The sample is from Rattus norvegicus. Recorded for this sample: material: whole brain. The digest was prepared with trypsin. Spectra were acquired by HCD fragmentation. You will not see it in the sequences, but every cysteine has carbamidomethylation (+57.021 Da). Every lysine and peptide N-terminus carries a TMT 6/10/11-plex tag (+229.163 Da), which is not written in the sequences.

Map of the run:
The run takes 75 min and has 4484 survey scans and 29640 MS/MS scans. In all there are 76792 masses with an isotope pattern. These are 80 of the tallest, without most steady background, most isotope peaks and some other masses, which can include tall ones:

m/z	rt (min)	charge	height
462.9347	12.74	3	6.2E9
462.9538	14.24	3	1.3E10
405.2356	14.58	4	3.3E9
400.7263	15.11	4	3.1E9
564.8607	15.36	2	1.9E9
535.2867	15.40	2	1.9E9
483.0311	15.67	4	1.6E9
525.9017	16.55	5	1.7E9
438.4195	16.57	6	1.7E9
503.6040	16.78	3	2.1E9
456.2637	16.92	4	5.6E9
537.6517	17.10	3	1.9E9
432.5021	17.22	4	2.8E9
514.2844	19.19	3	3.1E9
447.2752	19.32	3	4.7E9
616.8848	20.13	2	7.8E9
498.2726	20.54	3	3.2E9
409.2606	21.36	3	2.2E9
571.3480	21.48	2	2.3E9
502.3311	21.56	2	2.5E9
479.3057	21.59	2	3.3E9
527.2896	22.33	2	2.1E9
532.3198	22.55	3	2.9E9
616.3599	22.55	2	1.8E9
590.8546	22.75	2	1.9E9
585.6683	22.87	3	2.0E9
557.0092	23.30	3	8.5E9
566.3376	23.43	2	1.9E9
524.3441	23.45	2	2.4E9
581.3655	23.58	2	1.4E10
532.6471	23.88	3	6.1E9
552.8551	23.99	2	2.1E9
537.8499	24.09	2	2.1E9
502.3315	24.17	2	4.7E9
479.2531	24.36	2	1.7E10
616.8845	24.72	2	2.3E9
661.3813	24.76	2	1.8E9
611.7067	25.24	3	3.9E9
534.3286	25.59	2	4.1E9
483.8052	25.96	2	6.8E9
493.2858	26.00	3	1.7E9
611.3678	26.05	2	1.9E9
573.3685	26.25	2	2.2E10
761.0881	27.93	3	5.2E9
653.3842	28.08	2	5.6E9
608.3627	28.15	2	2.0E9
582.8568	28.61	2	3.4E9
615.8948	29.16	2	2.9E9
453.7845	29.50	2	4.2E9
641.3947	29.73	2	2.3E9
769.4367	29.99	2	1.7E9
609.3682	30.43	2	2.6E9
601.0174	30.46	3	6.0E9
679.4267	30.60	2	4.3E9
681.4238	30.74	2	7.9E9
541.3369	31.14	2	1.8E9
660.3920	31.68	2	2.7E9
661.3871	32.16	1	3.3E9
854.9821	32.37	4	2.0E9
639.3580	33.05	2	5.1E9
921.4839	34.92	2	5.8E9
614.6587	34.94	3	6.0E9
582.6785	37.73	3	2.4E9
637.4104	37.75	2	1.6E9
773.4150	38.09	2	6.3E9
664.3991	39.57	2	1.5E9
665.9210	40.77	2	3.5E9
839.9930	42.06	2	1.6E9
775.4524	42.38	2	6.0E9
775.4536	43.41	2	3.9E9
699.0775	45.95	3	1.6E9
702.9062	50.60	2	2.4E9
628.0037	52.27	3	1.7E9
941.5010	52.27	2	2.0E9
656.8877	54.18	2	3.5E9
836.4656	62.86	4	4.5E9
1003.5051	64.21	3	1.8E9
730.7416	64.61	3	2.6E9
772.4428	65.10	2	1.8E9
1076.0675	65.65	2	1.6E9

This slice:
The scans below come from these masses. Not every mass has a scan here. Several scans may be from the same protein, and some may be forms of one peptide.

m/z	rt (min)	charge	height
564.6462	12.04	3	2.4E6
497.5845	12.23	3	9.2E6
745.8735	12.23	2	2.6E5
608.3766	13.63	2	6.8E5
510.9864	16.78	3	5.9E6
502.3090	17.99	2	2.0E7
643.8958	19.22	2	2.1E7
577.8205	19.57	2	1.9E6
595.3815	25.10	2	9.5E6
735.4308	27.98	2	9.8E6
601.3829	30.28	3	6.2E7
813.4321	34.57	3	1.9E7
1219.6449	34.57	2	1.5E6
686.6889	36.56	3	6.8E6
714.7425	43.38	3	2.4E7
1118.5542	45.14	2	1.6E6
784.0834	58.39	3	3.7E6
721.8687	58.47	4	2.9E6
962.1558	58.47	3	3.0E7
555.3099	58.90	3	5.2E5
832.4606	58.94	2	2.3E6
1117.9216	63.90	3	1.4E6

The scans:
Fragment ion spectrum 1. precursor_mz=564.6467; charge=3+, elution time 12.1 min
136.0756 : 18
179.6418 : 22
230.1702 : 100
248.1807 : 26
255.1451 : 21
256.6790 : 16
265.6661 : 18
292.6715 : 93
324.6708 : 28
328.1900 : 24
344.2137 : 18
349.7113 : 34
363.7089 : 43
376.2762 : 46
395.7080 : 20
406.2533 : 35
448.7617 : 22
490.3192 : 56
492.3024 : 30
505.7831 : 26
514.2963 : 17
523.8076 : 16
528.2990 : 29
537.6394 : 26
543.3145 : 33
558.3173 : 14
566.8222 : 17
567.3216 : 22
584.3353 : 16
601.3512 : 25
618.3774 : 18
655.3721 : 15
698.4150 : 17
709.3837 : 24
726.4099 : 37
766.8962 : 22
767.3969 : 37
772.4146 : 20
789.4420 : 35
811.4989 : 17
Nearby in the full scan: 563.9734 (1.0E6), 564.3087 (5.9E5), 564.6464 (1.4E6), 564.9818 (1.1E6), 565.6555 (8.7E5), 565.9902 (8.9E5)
Suggested sequence: RM(+15.99)DAAIGNQNK
ID confidence: 99%
From: F-actin monooxygenase (Mical3, A0A8I6A4K7)
Fragment annotation:
136.0756 : 18 "unknown"
179.6418 : 22 "unknown"
230.1702 : 100 "intact tag"
248.1807 : 26 "unknown"
255.1451 : 21 "unknown"
256.6790 : 16 "unknown"
265.6661 : 18 "unknown"
292.6715 : 93 "unknown"
324.6708 : 28 "b3(2+)"
328.1900 : 24 "unknown"
344.2137 : 18 "unknown"
349.7113 : 34 "unknown"
363.7089 : 43 "unknown"
376.2762 : 46 "y1"
395.7080 : 20 "b5(2+)"
406.2533 : 35 "unknown"
448.7617 : 22 "unknown"
490.3192 : 56 "y2"
492.3024 : 30 "unknown"
505.7831 : 26 "unknown"
514.2963 : 17 "y8-NH3(2+)"
523.8076 : 16 "unknown"
528.2990 : 29 "unknown"
537.6394 : 26 "unknown"
543.3145 : 33 "precursor-CH4SO(3+)"
558.3173 : 14 "unknown"
566.8222 : 17 "unknown"
567.3216 : 22 "unknown"
584.3353 : 16 "b3-CH4SO"
601.3512 : 25 "y3-NH3"
618.3774 : 18 "y3"
655.3721 : 15 "b4-CH4SO"
698.4150 : 17 "unknown"
709.3837 : 24 "unknown"
726.4099 : 37 "b5-CH4SO"
766.8962 : 22 "unknown"
767.3969 : 37 "unknown"
772.4146 : 20 "y5-NH3"
789.4420 : 35 "y5"
811.4989 : 17 "unknown"

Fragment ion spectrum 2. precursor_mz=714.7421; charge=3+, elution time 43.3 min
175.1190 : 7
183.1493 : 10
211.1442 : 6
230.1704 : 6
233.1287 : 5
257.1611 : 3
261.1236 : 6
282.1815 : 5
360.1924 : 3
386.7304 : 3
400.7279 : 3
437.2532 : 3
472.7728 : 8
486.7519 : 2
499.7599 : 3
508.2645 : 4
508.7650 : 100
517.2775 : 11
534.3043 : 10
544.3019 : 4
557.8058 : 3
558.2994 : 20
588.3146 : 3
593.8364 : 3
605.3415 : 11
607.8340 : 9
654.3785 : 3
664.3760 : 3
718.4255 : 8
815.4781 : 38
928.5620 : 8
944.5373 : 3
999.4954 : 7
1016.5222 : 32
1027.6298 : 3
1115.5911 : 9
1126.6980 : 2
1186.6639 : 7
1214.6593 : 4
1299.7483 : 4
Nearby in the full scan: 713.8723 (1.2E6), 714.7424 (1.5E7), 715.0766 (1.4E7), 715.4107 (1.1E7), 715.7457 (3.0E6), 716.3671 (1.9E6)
Suggested sequence: VRGEETDVVLPLAPYVR
ID confidence: 99%
From: Neural cell adhesion molecule L1-like protein (Chl1, M0RC17)
Fragment annotation:
175.1190 : 7 "y1"
183.1493 : 10 "int LP-CO"
211.1442 : 6 "int LP"
230.1704 : 6 "intact tag"
233.1287 : 5 "int PY-CO"
257.1611 : 3 "y2-NH3"
261.1236 : 6 "int PY"
282.1815 : 5 "int PLA"
360.1924 : 3 "int PYV"
386.7304 : 3 "unknown"
400.7279 : 3 "b5(2+)"
437.2532 : 3 "y3"
472.7728 : 8 "unknown"
486.7519 : 2 "unknown"
499.7599 : 3 "b7-H2O(2+)"
508.2645 : 4 "unknown"
508.7650 : 100 "b7(2+)"
517.2775 : 11 "y4-NH3"
534.3043 : 10 "y4"
544.3019 : 4 "unknown"
557.8058 : 3 "unknown"
558.2994 : 20 "b8(2+)"
588.3146 : 3 "y5-NH3"
593.8364 : 3 "unknown"
605.3415 : 11 "y5"
607.8340 : 9 "b9(2+)"
654.3785 : 3 "b4-NH3"
664.3760 : 3 "b10(2+)"
718.4255 : 8 "y6"
815.4781 : 38 "y7"
928.5620 : 8 "y8"
944.5373 : 3 "unknown"
999.4954 : 7 "b7-NH3"
1016.5222 : 32 "b7"
1027.6298 : 3 "y9"
1115.5911 : 9 "b8"
1126.6980 : 2 "y10"
1186.6639 : 7 "a9"
1214.6593 : 4 "b9"
1299.7483 : 4 "unknown"

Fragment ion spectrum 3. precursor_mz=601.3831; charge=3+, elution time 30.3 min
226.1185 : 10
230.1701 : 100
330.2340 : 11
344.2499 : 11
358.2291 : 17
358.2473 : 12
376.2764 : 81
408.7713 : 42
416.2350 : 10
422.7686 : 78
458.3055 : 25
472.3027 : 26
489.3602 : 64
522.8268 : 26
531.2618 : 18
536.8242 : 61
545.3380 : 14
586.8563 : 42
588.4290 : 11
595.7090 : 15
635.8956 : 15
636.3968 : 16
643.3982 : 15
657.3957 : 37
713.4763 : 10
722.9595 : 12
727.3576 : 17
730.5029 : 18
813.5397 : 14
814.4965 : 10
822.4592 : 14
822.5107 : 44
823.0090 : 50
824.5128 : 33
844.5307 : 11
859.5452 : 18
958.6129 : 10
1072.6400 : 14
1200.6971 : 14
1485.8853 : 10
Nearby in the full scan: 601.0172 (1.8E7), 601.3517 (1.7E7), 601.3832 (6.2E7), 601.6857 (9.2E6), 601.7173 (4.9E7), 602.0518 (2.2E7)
Suggested sequence: QKEVEQLIK
ID confidence: 99%
From: Proteasome subunit alpha type-4 (Psma4, P21670)
Fragment annotation:
226.1185 : 10 "unknown"
230.1701 : 100 "intact tag"
330.2340 : 11 "a1"
344.2499 : 11 "unknown"
358.2291 : 17 "b1"
358.2473 : 12 "b2(2+)"
376.2764 : 81 "y1"
408.7713 : 42 "unknown"
416.2350 : 10 "unknown"
422.7686 : 78 "b3(2+)"
458.3055 : 25 "unknown"
472.3027 : 26 "b4(2+)"
489.3602 : 64 "y2"
522.8268 : 26 "unknown"
531.2618 : 18 "unknown"
536.8242 : 61 "b5(2+)"
545.3380 : 14 "unknown"
586.8563 : 42 "unknown"
588.4290 : 11 "unknown"
595.7090 : 15 "precursor-NH3(3+)"
635.8956 : 15 "unknown"
636.3968 : 16 "unknown"
643.3982 : 15 "unknown"
657.3957 : 37 "b7(2+)"
713.4763 : 10 "y4-NH3"
722.9595 : 12 "y8(2+)"
727.3576 : 17 "unknown"
730.5029 : 18 "y4"
813.5397 : 14 "unknown"
814.4965 : 10 "unknown"
822.4592 : 14 "unknown"
822.5107 : 44 "unknown"
823.0090 : 50 "unknown"
824.5128 : 33 "unknown"
844.5307 : 11 "b3"
859.5452 : 18 "y5"
958.6129 : 10 "y6"
1072.6400 : 14 "b5"
1200.6971 : 14 "b6"
1485.8853 : 10 "unknown"

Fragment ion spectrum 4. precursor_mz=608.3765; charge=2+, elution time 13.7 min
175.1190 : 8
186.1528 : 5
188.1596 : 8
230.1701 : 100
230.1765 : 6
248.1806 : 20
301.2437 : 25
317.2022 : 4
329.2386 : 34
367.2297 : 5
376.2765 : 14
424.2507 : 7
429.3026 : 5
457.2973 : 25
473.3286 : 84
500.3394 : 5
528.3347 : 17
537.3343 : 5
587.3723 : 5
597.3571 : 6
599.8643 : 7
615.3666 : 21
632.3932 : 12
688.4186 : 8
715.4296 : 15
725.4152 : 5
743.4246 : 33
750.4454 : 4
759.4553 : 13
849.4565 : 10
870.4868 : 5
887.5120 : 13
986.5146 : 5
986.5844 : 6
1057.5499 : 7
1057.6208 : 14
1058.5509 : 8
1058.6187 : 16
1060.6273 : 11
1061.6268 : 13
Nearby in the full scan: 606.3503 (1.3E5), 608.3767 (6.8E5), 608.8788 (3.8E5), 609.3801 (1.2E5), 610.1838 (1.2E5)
Suggested sequence: VQASQPK
ID confidence: 99%
From: Neural cell adhesion molecule L1-like protein (Chl1, M0RC17)
Fragment annotation:
175.1190 : 8 "unknown"
186.1528 : 5 "unknown"
188.1596 : 8 "unknown"
230.1701 : 100 "intact tag"
230.1765 : 6 "unknown"
248.1806 : 20 "unknown"
301.2437 : 25 "a1"
317.2022 : 4 "unknown"
329.2386 : 34 "b1"
367.2297 : 5 "unknown"
376.2765 : 14 "y1"
424.2507 : 7 "unknown"
429.3026 : 5 "a2"
457.2973 : 25 "b2"
473.3286 : 84 "y2"
500.3394 : 5 "a3"
528.3347 : 17 "b3"
537.3343 : 5 "unknown"
587.3723 : 5 "a4"
597.3571 : 6 "b4-H2O"
599.8643 : 7 "precursor-NH3(2+)"
615.3666 : 21 "b4"
632.3932 : 12 "unknown"
688.4186 : 8 "y4"
715.4296 : 15 "a5"
725.4152 : 5 "b5-H2O"
743.4246 : 33 "b5"
750.4454 : 4 "unknown"
759.4553 : 13 "y5"
849.4565 : 10 "unknown"
870.4868 : 5 "y6-NH3"
887.5120 : 13 "y6"
986.5146 : 5 "unknown"
986.5844 : 6 "unknown"
1057.5499 : 7 "unknown"
1057.6208 : 14 "unknown"
1058.5509 : 8 "unknown"
1058.6187 : 16 "unknown"
1060.6273 : 11 "unknown"
1061.6268 : 13 "unknown"

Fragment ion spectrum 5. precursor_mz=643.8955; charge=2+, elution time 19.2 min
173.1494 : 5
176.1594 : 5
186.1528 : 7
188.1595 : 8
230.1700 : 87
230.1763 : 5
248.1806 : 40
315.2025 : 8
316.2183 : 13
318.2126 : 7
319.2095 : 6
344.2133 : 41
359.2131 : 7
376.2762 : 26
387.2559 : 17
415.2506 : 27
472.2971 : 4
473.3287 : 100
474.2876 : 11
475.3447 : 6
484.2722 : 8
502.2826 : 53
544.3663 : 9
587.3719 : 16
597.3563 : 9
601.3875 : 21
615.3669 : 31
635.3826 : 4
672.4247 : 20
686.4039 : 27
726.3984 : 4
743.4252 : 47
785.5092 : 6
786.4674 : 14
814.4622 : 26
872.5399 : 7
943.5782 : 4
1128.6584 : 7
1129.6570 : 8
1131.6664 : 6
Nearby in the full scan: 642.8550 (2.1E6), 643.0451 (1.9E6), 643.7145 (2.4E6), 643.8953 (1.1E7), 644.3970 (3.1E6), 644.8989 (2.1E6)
Suggested sequence: NASLAGAPK
ID confidence: 99%
From: [Pyruvate dehydrogenase (acetyl-transferring)] kinase isozyme 2, mitochondrial (Pdk2, Q64536)
Fragment annotation:
173.1494 : 5 "unknown"
176.1594 : 5 "unknown"
186.1528 : 7 "unknown"
188.1595 : 8 "unknown"
230.1700 : 87 "intact tag"
230.1763 : 5 "unknown"
248.1806 : 40 "unknown"
315.2025 : 8 "unknown"
316.2183 : 13 "a1"
318.2126 : 7 "unknown"
319.2095 : 6 "unknown"
344.2133 : 41 "b1"
359.2131 : 7 "unknown"
376.2762 : 26 "y1"
387.2559 : 17 "a2"
415.2506 : 27 "b2"
472.2971 : 4 "y8(2+)"
473.3287 : 100 "y2"
474.2876 : 11 "a3"
475.3447 : 6 "unknown"
484.2722 : 8 "b3-H2O"
502.2826 : 53 "b3"
544.3663 : 9 "y3"
587.3719 : 16 "a4"
597.3563 : 9 "b4-H2O"
601.3875 : 21 "y4"
615.3669 : 31 "b4"
635.3826 : 4 "precursor-NH3(2+)"
672.4247 : 20 "y5"
686.4039 : 27 "b5"
726.3984 : 4 "b6-NH3"
743.4252 : 47 "b6"
785.5092 : 6 "y6"
786.4674 : 14 "a7"
814.4622 : 26 "b7"
872.5399 : 7 "y7"
943.5782 : 4 "y8"
1128.6584 : 7 "unknown"
1129.6570 : 8 "unknown"
1131.6664 : 6 "unknown"

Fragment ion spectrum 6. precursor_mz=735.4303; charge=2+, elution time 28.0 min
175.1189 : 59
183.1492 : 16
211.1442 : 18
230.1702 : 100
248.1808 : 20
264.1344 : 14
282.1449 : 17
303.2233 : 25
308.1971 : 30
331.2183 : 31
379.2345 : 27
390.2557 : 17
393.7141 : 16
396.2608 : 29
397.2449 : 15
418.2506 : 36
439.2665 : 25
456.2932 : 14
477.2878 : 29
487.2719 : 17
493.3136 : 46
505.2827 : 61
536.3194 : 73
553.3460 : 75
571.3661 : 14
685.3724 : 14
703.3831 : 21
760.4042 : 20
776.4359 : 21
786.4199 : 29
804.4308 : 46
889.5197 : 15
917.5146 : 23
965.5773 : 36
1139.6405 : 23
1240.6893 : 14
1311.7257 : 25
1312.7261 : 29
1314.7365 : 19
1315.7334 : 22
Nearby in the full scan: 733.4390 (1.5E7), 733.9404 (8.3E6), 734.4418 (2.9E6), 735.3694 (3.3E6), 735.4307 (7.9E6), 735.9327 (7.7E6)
Suggested sequence: TSSPTTLPPLAR
ID confidence: 99%
From: Eukaryotic translation initiation factor 4 gamma, 3 (Eif4g3, A0A8I6A378)
Fragment annotation:
175.1189 : 59 "y1"
183.1492 : 16 "int LP-CO"
211.1442 : 18 "int LP"
230.1702 : 100 "intact tag"
248.1808 : 20 "unknown"
264.1344 : 14 "unknown"
282.1449 : 17 "unknown"
303.2233 : 25 "a1"
308.1971 : 30 "int LPP"
331.2183 : 31 "b1"
379.2345 : 27 "int PPLA"
390.2557 : 17 "a2"
393.7141 : 16 "unknown"
396.2608 : 29 "unknown"
397.2449 : 15 "unknown"
418.2506 : 36 "b2"
439.2665 : 25 "y4-NH3"
456.2932 : 14 "y4"
477.2878 : 29 "a3"
487.2719 : 17 "b3-H2O"
493.3136 : 46 "unknown"
505.2827 : 61 "b3"
536.3194 : 73 "y5-NH3"
553.3460 : 75 "y5"
571.3661 : 14 "unknown"
685.3724 : 14 "b5-H2O"
703.3831 : 21 "b5"
760.4042 : 20 "unknown"
776.4359 : 21 "a6"
786.4199 : 29 "b6-H2O"
804.4308 : 46 "b6"
889.5197 : 15 "a7"
917.5146 : 23 "b7"
965.5773 : 36 "y9"
1139.6405 : 23 "y11"
1240.6893 : 14 "unknown"
1311.7257 : 25 "unknown"
1312.7261 : 29 "unknown"
1314.7365 : 19 "unknown"
1315.7334 : 22 "unknown"

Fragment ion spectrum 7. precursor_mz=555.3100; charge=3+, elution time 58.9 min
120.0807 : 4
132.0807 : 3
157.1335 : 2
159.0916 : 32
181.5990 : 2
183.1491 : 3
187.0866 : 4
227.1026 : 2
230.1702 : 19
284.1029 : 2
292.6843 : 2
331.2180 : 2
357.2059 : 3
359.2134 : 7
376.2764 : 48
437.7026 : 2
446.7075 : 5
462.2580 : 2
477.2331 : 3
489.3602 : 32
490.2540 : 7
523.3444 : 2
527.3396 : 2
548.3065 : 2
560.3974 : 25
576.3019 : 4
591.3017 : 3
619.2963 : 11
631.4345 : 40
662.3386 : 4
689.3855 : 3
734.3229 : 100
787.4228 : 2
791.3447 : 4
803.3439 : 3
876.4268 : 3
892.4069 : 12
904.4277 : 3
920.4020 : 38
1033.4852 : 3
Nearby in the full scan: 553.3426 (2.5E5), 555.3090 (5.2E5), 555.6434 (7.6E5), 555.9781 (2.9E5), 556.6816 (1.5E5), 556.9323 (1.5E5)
Suggested sequence: EMEDWIAALK
ID confidence: 99%
From: Diacylglycerol kinase (Dgkd, A0ABK0M875)
Fragment annotation:
120.0807 : 4 "unknown"
132.0807 : 3 "unknown"
157.1335 : 2 "unknown"
159.0916 : 32 "imm W"
181.5990 : 2 "unknown"
183.1491 : 3 "unknown"
187.0866 : 4 "unknown"
227.1026 : 2 "unknown"
230.1702 : 19 "intact tag"
284.1029 : 2 "unknown"
292.6843 : 2 "unknown"
331.2180 : 2 "a1"
357.2059 : 3 "unknown"
359.2134 : 7 "b1"
376.2764 : 48 "y1"
437.7026 : 2 "unknown"
446.7075 : 5 "unknown"
462.2580 : 2 "a2"
477.2331 : 3 "unknown"
489.3602 : 32 "y2"
490.2540 : 7 "b2"
523.3444 : 2 "unknown"
527.3396 : 2 "unknown"
548.3065 : 2 "unknown"
560.3974 : 25 "y3"
576.3019 : 4 "unknown"
591.3017 : 3 "a3"
619.2963 : 11 "b3"
631.4345 : 40 "y4"
662.3386 : 4 "unknown"
689.3855 : 3 "unknown"
734.3229 : 100 "b4"
787.4228 : 2 "unknown"
791.3447 : 4 "unknown"
803.3439 : 3 "unknown"
876.4268 : 3 "unknown"
892.4069 : 12 "a5"
904.4277 : 3 "unknown"
920.4020 : 38 "b5"
1033.4852 : 3 "b6"

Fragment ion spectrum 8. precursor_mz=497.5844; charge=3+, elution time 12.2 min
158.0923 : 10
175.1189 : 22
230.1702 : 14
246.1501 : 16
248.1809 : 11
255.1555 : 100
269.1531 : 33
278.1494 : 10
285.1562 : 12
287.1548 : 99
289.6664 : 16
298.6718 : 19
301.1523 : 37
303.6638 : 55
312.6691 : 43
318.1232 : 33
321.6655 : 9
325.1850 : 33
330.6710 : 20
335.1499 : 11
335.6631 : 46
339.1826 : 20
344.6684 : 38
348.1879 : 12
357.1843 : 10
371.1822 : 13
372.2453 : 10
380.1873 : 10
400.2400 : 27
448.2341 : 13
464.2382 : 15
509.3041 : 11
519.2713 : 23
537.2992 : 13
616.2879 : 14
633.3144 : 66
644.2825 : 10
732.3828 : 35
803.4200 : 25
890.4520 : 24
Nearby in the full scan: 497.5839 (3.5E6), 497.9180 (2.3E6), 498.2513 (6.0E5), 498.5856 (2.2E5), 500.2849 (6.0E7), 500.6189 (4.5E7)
Suggested sequence: M(+15.99)SHSAVNALCR
ID confidence: 99%
From: Disco-interacting protein 2 homolog B (Dip2b, A0ABK0M0J6)
Fragment annotation:
158.0923 : 10 "y1-NH3"
175.1189 : 22 "y1"
230.1702 : 14 "intact tag"
246.1501 : 16 "unknown"
248.1809 : 11 "unknown"
255.1555 : 100 "unknown"
269.1531 : 33 "unknown"
278.1494 : 10 "unknown"
285.1562 : 12 "int AVN"
287.1548 : 99 "unknown"
289.6664 : 16 "unknown"
298.6718 : 19 "unknown"
301.1523 : 37 "b3(2+)"
303.6638 : 55 "unknown"
312.6691 : 43 "unknown"
318.1232 : 33 "y2-NH3"
321.6655 : 9 "unknown"
325.1850 : 33 "unknown"
330.6710 : 20 "unknown"
335.1499 : 11 "y2"
335.6631 : 46 "b4-H2O(2+)"
339.1826 : 20 "unknown"
344.6684 : 38 "b4(2+)"
348.1879 : 12 "unknown"
357.1843 : 10 "unknown"
371.1822 : 13 "b5-H2O(2+)"
372.2453 : 10 "unknown"
380.1873 : 10 "b5(2+)"
400.2400 : 27 "b2-CH4SO"
448.2341 : 13 "y3"
464.2382 : 15 "b2"
509.3041 : 11 "unknown"
519.2713 : 23 "y4"
537.2992 : 13 "b3-CH4SO"
616.2879 : 14 "y5-NH3"
633.3144 : 66 "y5"
644.2825 : 10 "unknown"
732.3828 : 35 "y6"
803.4200 : 25 "y7"
890.4520 : 24 "y8"

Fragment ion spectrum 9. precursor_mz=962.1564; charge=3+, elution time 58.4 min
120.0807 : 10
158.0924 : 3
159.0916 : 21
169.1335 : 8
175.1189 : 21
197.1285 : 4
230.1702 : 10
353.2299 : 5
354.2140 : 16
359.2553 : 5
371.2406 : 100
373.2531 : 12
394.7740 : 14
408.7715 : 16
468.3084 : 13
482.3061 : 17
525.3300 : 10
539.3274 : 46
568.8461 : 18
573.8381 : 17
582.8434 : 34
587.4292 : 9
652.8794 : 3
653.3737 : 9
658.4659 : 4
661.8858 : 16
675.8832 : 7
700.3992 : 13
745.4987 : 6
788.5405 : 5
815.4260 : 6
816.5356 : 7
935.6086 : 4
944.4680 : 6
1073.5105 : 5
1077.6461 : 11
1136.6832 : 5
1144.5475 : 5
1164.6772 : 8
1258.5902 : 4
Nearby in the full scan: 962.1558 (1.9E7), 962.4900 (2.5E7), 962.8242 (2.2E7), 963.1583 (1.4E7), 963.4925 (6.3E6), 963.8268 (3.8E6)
Suggested sequence: KASAFNSWFENAEEDLTDPVR
ID confidence: 99%
From: Spectrin alpha chain, non-erythrocytic 1 (Sptan1, P16086)
Fragment annotation:
120.0807 : 10 "imm F"
158.0924 : 3 "y1-NH3"
159.0916 : 21 "imm W"
169.1335 : 8 "int PV-CO"
175.1189 : 21 "y1"
197.1285 : 4 "int PV"
230.1702 : 10 "intact tag"
353.2299 : 5 "y3-H2O"
354.2140 : 16 "y3-NH3"
359.2553 : 5 "unknown"
371.2406 : 100 "y3"
373.2531 : 12 "b3(2+)"
394.7740 : 14 "unknown"
408.7715 : 16 "b4(2+)"
468.3084 : 13 "unknown"
482.3061 : 17 "b5(2+)"
525.3300 : 10 "unknown"
539.3274 : 46 "b6(2+)"
568.8461 : 18 "unknown"
573.8381 : 17 "b7-H2O(2+)"
582.8434 : 34 "b7(2+)"
587.4292 : 9 "b1"
652.8794 : 3 "unknown"
653.3737 : 9 "unknown"
658.4659 : 4 "b2"
661.8858 : 16 "unknown"
675.8832 : 7 "b8(2+)"
700.3992 : 13 "y6"
745.4987 : 6 "b3"
788.5405 : 5 "a4"
815.4260 : 6 "y7"
816.5356 : 7 "b4"
935.6086 : 4 "unknown"
944.4680 : 6 "y8"
1073.5105 : 5 "y9"
1077.6461 : 11 "b6"
1136.6832 : 5 "a7"
1144.5475 : 5 "y10"
1164.6772 : 8 "b7"
1258.5902 : 4 "y11"

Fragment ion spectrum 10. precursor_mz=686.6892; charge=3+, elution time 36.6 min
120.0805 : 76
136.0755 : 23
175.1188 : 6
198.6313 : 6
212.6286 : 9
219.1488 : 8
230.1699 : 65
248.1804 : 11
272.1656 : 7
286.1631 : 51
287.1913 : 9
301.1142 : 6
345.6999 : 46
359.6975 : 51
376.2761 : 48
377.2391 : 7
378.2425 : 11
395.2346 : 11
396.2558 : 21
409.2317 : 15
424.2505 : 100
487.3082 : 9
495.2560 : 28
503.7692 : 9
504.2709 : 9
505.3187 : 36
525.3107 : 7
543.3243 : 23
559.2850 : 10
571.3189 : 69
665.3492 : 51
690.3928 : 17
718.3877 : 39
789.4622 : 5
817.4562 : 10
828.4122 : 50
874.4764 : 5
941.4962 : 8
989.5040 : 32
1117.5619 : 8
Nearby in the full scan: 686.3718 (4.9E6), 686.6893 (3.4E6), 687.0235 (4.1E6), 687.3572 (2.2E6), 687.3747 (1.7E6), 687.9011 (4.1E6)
Suggested sequence: GHFFVGDQIYCEK
ID confidence: 99%
From: PDZ and LIM domain protein 1 (Pdlim1, P52944)
Fragment annotation:
120.0805 : 76 "imm F"
136.0755 : 23 "imm Y"
175.1188 : 6 "unknown"
198.6313 : 6 "unknown"
212.6286 : 9 "b2(2+)"
219.1488 : 8 "unknown"
230.1699 : 65 "intact tag"
248.1804 : 11 "unknown"
272.1656 : 7 "unknown"
286.1631 : 51 "b3(2+)"
287.1913 : 9 "b1"
301.1142 : 6 "int GDQ"
345.6999 : 46 "unknown"
359.6975 : 51 "b4(2+)"
376.2761 : 48 "y1"
377.2391 : 7 "unknown"
378.2425 : 11 "unknown"
395.2346 : 11 "unknown"
396.2558 : 21 "a2"
409.2317 : 15 "b5(2+)"
424.2505 : 100 "b2"
487.3082 : 9 "y2-H2O"
495.2560 : 28 "b7(2+)"
503.7692 : 9 "unknown"
504.2709 : 9 "unknown"
505.3187 : 36 "y2"
525.3107 : 7 "unknown"
543.3243 : 23 "a3"
559.2850 : 10 "b8(2+)"
571.3189 : 69 "b3"
665.3492 : 51 "y3"
690.3928 : 17 "a4"
718.3877 : 39 "b4"
789.4622 : 5 "a5"
817.4562 : 10 "b5"
828.4122 : 50 "y4"
874.4764 : 5 "b6"
941.4962 : 8 "y5"
989.5040 : 32 "b7"
1117.5619 : 8 "b8"

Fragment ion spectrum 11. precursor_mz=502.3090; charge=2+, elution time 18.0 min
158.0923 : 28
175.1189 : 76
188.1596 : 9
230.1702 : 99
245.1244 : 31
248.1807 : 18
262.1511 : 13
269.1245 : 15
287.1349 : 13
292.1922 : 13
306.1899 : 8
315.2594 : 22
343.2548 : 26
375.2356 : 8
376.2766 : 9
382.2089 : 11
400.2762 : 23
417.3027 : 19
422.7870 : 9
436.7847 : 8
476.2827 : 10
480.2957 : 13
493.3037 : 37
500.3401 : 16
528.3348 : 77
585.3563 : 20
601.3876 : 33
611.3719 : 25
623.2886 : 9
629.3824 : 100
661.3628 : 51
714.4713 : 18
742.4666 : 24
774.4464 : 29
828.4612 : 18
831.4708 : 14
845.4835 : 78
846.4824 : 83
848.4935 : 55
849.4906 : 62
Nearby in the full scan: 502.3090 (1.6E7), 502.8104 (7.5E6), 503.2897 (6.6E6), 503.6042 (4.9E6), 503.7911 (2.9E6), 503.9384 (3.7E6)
Suggested sequence: LGQTISR
ID confidence: 95%
Next best: LGQTLSR (5%)
The I/L forms fit the peaks equally well.
From: F-actin monooxygenase (Mical3, A0A8I6A4K7)
Fragment annotation, assuming the first:
158.0923 : 28 "y1-NH3"
175.1189 : 76 "y1"
188.1596 : 9 "unknown"
230.1702 : 99 "intact tag"
245.1244 : 31 "y2-NH3"
248.1807 : 18 "unknown"
262.1511 : 13 "y2"
269.1245 : 15 "int GQT-H2O"
287.1349 : 13 "int GQT"
292.1922 : 13 "unknown"
306.1899 : 8 "unknown"
315.2594 : 22 "a1"
343.2548 : 26 "b1"
375.2356 : 8 "y3"
376.2766 : 9 "unknown"
382.2089 : 11 "unknown"
400.2762 : 23 "b2"
417.3027 : 19 "unknown"
422.7870 : 9 "unknown"
436.7847 : 8 "unknown"
476.2827 : 10 "y4"
480.2957 : 13 "unknown"
493.3037 : 37 "precursor-H2O(2+)"
500.3401 : 16 "a3"
528.3348 : 77 "b3"
585.3563 : 20 "unknown"
601.3876 : 33 "a4"
611.3719 : 25 "b4-H2O"
623.2886 : 9 "unknown"
629.3824 : 100 "b4"
661.3628 : 51 "y6"
714.4713 : 18 "a5"
742.4666 : 24 "b5"
774.4464 : 29 "unknown"
828.4612 : 18 "unknown"
831.4708 : 14 "unknown"
845.4835 : 78 "unknown"
846.4824 : 83 "unknown"
848.4935 : 55 "unknown"
849.4906 : 62 "unknown"

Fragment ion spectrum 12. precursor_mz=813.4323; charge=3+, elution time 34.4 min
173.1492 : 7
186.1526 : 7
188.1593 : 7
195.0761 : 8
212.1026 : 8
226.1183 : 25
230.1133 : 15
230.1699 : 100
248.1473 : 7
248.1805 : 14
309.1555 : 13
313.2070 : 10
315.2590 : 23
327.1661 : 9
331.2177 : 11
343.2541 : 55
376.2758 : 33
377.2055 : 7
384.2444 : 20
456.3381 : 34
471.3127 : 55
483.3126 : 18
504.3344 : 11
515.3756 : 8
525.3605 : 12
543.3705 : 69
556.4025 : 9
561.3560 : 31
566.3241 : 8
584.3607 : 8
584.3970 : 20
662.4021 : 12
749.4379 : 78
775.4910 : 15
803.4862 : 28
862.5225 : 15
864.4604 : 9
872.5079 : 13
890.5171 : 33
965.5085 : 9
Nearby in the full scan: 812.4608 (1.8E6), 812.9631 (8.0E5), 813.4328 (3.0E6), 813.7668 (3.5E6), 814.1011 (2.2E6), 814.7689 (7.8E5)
Suggested sequence: LLSPYSPQTQETDSTGQK
ID confidence: 99%
From: Disco-interacting protein 2 homolog B (Dip2b, A0ABK0M0J6)
Fragment annotation:
173.1492 : 7 "unknown"
186.1526 : 7 "unknown"
188.1593 : 7 "unknown"
195.0761 : 8 "unknown"
212.1026 : 8 "int QT-H2O"
226.1183 : 25 "int PQ"
230.1133 : 15 "int QT"
230.1699 : 100 "intact tag"
248.1473 : 7 "unknown"
248.1805 : 14 "unknown"
309.1555 : 13 "int PQT-H2O"
313.2070 : 10 "unknown"
315.2590 : 23 "a1"
327.1661 : 9 "int PQT"
331.2177 : 11 "unknown"
343.2541 : 55 "b1"
376.2758 : 33 "y1"
377.2055 : 7 "unknown"
384.2444 : 20 "unknown"
456.3381 : 34 "b2"
471.3127 : 55 "unknown"
483.3126 : 18 "unknown"
504.3344 : 11 "y2"
515.3756 : 8 "a3"
525.3605 : 12 "b3-H2O"
543.3705 : 69 "b3"
556.4025 : 9 "unknown"
561.3560 : 31 "y3"
566.3241 : 8 "unknown"
584.3607 : 8 "unknown"
584.3970 : 20 "unknown"
662.4021 : 12 "y4"
749.4379 : 78 "y5"
775.4910 : 15 "a5"
803.4862 : 28 "b5"
862.5225 : 15 "a6"
864.4604 : 9 "y6"
872.5079 : 13 "b6-H2O"
890.5171 : 33 "b6"
965.5085 : 9 "y7"

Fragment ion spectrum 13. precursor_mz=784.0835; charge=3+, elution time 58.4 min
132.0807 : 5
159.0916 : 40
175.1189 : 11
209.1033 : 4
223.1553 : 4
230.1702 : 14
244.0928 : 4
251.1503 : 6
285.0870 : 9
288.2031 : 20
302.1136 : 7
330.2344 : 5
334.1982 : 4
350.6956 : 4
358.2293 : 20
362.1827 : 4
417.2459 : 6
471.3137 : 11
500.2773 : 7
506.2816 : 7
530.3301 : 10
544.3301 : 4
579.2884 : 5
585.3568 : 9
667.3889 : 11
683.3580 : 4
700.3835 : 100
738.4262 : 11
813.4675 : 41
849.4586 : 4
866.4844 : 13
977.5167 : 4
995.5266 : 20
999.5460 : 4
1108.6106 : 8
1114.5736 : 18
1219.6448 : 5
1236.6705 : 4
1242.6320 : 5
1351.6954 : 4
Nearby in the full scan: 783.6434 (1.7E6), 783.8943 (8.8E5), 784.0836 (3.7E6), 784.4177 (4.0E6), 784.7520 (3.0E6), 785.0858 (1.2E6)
Suggested sequence: QLNDLWDQIEQAHLELR
ID confidence: 99%
From: Cell division cycle 5-like protein (Cdc5l, O08837)
Fragment annotation:
132.0807 : 5 "unknown"
159.0916 : 40 "imm W"
175.1189 : 11 "y1"
209.1033 : 4 "int AH"
223.1553 : 4 "int HL-CO"
230.1702 : 14 "intact tag"
244.0928 : 4 "int DQ"
251.1503 : 6 "int HL"
285.0870 : 9 "unknown"
288.2031 : 20 "y2"
302.1136 : 7 "int WD"
330.2344 : 5 "a1"
334.1982 : 4 "y5(2+)"
350.6956 : 4 "unknown"
358.2293 : 20 "b1"
362.1827 : 4 "unknown"
417.2459 : 6 "y3"
471.3137 : 11 "b2"
500.2773 : 7 "unknown"
506.2816 : 7 "unknown"
530.3301 : 10 "y4"
544.3301 : 4 "unknown"
579.2884 : 5 "unknown"
585.3568 : 9 "b3"
667.3889 : 11 "y5"
683.3580 : 4 "b4-NH3"
700.3835 : 100 "b4"
738.4262 : 11 "y6"
813.4675 : 41 "b5"
849.4586 : 4 "y7-NH3"
866.4844 : 13 "y7"
977.5167 : 4 "y8-H2O"
995.5266 : 20 "y8"
999.5460 : 4 "b6"
1108.6106 : 8 "y9"
1114.5736 : 18 "b7"
1219.6448 : 5 "y10-NH3"
1236.6705 : 4 "y10"
1242.6320 : 5 "b8"
1351.6954 : 4 "y11"

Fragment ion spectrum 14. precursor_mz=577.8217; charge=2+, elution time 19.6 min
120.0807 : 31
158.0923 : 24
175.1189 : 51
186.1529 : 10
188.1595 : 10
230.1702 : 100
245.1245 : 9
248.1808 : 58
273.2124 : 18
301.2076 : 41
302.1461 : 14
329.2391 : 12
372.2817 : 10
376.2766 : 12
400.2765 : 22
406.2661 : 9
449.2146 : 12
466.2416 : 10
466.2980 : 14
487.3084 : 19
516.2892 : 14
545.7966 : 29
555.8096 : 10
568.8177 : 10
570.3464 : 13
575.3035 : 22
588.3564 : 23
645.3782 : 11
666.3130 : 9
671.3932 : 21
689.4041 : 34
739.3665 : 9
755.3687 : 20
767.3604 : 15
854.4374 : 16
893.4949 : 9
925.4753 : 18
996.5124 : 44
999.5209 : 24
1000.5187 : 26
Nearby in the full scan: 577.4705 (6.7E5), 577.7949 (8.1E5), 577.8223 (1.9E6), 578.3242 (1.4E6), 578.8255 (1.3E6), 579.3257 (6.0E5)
Suggested sequence: AVSTTFGSR
ID confidence: 99%
From: Disco-interacting protein 2 homolog B (Dip2b, A0ABK0M0J6)
Fragment annotation:
120.0807 : 31 "imm F"
158.0923 : 24 "y1-NH3"
175.1189 : 51 "y1"
186.1529 : 10 "unknown"
188.1595 : 10 "unknown"
230.1702 : 100 "intact tag"
245.1245 : 9 "y2-NH3"
248.1808 : 58 "unknown"
273.2124 : 18 "a1"
301.2076 : 41 "b1"
302.1461 : 14 "y3-NH3"
329.2391 : 12 "unknown"
372.2817 : 10 "a2"
376.2766 : 12 "unknown"
400.2765 : 22 "b2"
406.2661 : 9 "unknown"
449.2146 : 12 "y4-NH3"
466.2416 : 10 "y4"
466.2980 : 14 "unknown"
487.3084 : 19 "b3"
516.2892 : 14 "unknown"
545.7966 : 29 "unknown"
555.8096 : 10 "unknown"
568.8177 : 10 "precursor-H2O(2+)"
570.3464 : 13 "b4-H2O"
575.3035 : 22 "unknown"
588.3564 : 23 "b4"
645.3782 : 11 "unknown"
666.3130 : 9 "unknown"
671.3932 : 21 "b5-H2O"
689.4041 : 34 "b5"
739.3665 : 9 "unknown"
755.3687 : 20 "y7"
767.3604 : 15 "unknown"
854.4374 : 16 "y8"
893.4949 : 9 "b7"
925.4753 : 18 "unknown"
996.5124 : 44 "unknown"
999.5209 : 24 "unknown"
1000.5187 : 26 "unknown"

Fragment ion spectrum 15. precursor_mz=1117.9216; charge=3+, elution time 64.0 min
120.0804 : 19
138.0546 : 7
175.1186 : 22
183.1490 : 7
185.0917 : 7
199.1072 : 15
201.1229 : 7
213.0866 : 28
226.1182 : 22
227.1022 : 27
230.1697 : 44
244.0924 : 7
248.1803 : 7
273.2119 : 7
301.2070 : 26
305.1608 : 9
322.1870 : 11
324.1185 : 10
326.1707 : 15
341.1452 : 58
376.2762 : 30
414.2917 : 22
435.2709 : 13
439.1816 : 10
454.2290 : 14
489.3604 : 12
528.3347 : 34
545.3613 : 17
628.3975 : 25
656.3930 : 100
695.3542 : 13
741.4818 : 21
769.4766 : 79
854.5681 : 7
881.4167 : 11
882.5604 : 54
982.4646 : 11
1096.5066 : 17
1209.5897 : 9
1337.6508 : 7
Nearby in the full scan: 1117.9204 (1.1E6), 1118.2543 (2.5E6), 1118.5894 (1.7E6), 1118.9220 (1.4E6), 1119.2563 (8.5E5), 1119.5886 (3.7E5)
Suggested sequence: ALNQLLPEPDLPQDLQQLNTGEMEIFR
ID confidence: 99%
From: Signal transducer and activator of transcription (Stat2, Q5XI26)
Fragment annotation:
120.0804 : 19 "imm F"
138.0546 : 7 "unknown"
175.1186 : 22 "y1"
183.1490 : 7 "unknown"
185.0917 : 7 "int PD-CO"
199.1072 : 15 "int PE-CO"
201.1229 : 7 "unknown"
213.0866 : 28 "int PD"
226.1182 : 22 "int PQ"
227.1022 : 27 "int PE"
230.1697 : 44 "intact tag"
244.0924 : 7 "int QD"
248.1803 : 7 "unknown"
273.2119 : 7 "a1"
301.2070 : 26 "b1"
305.1608 : 9 "y2-NH3"
322.1870 : 11 "y2"
324.1185 : 10 "unknown"
326.1707 : 15 "int PDL"
341.1452 : 58 "int PQD"
376.2762 : 30 "unknown"
414.2917 : 22 "b2"
435.2709 : 13 "y3"
439.1816 : 10 "int PEPD"
454.2290 : 14 "int DLPQ"
489.3604 : 12 "unknown"
528.3347 : 34 "b3"
545.3613 : 17 "unknown"
628.3975 : 25 "a4"
656.3930 : 100 "b4"
695.3542 : 13 "y5"
741.4818 : 21 "a5"
769.4766 : 79 "b5"
854.5681 : 7 "a6"
881.4167 : 11 "y7"
882.5604 : 54 "b6"
982.4646 : 11 "y8"
1096.5066 : 17 "y9"
1209.5897 : 9 "y10"
1337.6508 : 7 "y11"

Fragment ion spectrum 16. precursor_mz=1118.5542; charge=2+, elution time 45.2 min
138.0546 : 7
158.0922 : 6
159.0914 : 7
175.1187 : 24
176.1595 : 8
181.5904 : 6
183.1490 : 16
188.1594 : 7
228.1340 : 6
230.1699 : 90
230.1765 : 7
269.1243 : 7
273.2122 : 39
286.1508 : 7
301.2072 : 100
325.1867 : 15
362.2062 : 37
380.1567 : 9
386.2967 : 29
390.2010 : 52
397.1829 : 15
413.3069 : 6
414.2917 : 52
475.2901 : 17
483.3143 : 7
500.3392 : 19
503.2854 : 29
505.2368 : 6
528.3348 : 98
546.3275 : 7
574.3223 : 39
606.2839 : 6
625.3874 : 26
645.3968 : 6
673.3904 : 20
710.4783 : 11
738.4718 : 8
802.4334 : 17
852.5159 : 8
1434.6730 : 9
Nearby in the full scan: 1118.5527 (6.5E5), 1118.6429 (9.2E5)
Suggested sequence: CIAVEPGNQWFVTGSADR
ID confidence: 90%
From: Pleiotropic regulator 1 (Plrg1, Q9WUC8)
Fragment annotation:
138.0546 : 7 "unknown"
158.0922 : 6 "y1-NH3"
159.0914 : 7 "imm W"
175.1187 : 24 "y1"
176.1595 : 8 "unknown"
181.5904 : 6 "unknown"
183.1490 : 16 "unknown"
188.1594 : 7 "unknown"
228.1340 : 6 "unknown"
230.1699 : 90 "intact tag"
230.1765 : 7 "unknown"
269.1243 : 7 "int PGN"
273.2122 : 39 "unknown"
286.1508 : 7 "unknown"
301.2072 : 100 "unknown"
325.1867 : 15 "unknown"
362.2062 : 37 "a1"
380.1567 : 9 "unknown"
386.2967 : 29 "unknown"
390.2010 : 52 "b1"
397.1829 : 15 "int PGNQ"
413.3069 : 6 "unknown"
414.2917 : 52 "unknown"
475.2901 : 17 "a2"
483.3143 : 7 "unknown"
500.3392 : 19 "unknown"
503.2854 : 29 "b2"
505.2368 : 6 "y5"
528.3348 : 98 "unknown"
546.3275 : 7 "a3"
574.3223 : 39 "b3"
606.2839 : 6 "y6"
625.3874 : 26 "unknown"
645.3968 : 6 "a4"
673.3904 : 20 "b4"
710.4783 : 11 "unknown"
738.4718 : 8 "unknown"
802.4334 : 17 "b5"
852.5159 : 8 "unknown"
1434.6730 : 9 "y13"

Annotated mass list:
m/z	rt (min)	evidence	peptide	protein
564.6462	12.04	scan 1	RM(+15.99)DAAIGNQNK	Mical3
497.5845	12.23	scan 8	M(+15.99)SHSAVNALCR	Dip2b
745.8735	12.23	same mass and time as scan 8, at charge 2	M(+15.99)SHSAVNALCR	Dip2b
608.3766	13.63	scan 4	VQASQPK	Chl1
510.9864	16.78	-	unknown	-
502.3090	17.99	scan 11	LGQTISR	Mical3
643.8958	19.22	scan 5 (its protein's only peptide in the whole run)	NASLAGAPK	Pdk2 (rests on one peptide)
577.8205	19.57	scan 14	AVSTTFGSR	Dip2b
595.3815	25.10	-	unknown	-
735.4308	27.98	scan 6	TSSPTTLPPLAR	Eif4g3
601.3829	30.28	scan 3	QKEVEQLIK	Psma4
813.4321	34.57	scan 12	LLSPYSPQTQETDSTGQK	Dip2b
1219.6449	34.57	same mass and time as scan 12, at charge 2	LLSPYSPQTQETDSTGQK	Dip2b
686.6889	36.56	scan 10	GHFFVGDQIYCEK	Pdlim1
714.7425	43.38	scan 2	VRGEETDVVLPLAPYVR	Chl1
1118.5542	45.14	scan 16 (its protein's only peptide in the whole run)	CIAVEPGNQWFVTGSADR	Plrg1 (rests on one peptide)
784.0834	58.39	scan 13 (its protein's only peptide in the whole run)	QLNDLWDQIEQAHLELR	Cdc5l (rests on one peptide)
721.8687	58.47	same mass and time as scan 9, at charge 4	KASAFNSWFENAEEDLTDPVR	Sptan1
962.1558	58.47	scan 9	KASAFNSWFENAEEDLTDPVR	Sptan1
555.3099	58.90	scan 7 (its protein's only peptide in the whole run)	EMEDWIAALK	Dgkd (rests on one peptide)
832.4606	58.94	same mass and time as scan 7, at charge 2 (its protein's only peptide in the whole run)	EMEDWIAALK	Dgkd (rests on one peptide)
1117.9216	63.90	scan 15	ALNQLLPEPDLPQDLQQLNTGEMEIFR	Stat2

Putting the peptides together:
- Scans 1 and 11: 2 peptides of F-actin monooxygenase (Mical3, A0A8I6A4K7). These scans cover residues 657-663 and 711-721 of its 2200 residues.
- Scans 2 and 4: 2 peptides of Neural cell adhesion molecule L1-like protein (Chl1, M0RC17). These scans cover residues 680-696 and 735-741 of its 1224 residues.
- Scans 8, 12 and 14: 3 peptides of Disco-interacting protein 2 homolog B (Dip2b, A0ABK0M0J6). These scans cover residues 48-65, 1213-1223 and 1353-1361 of its 1618 residues.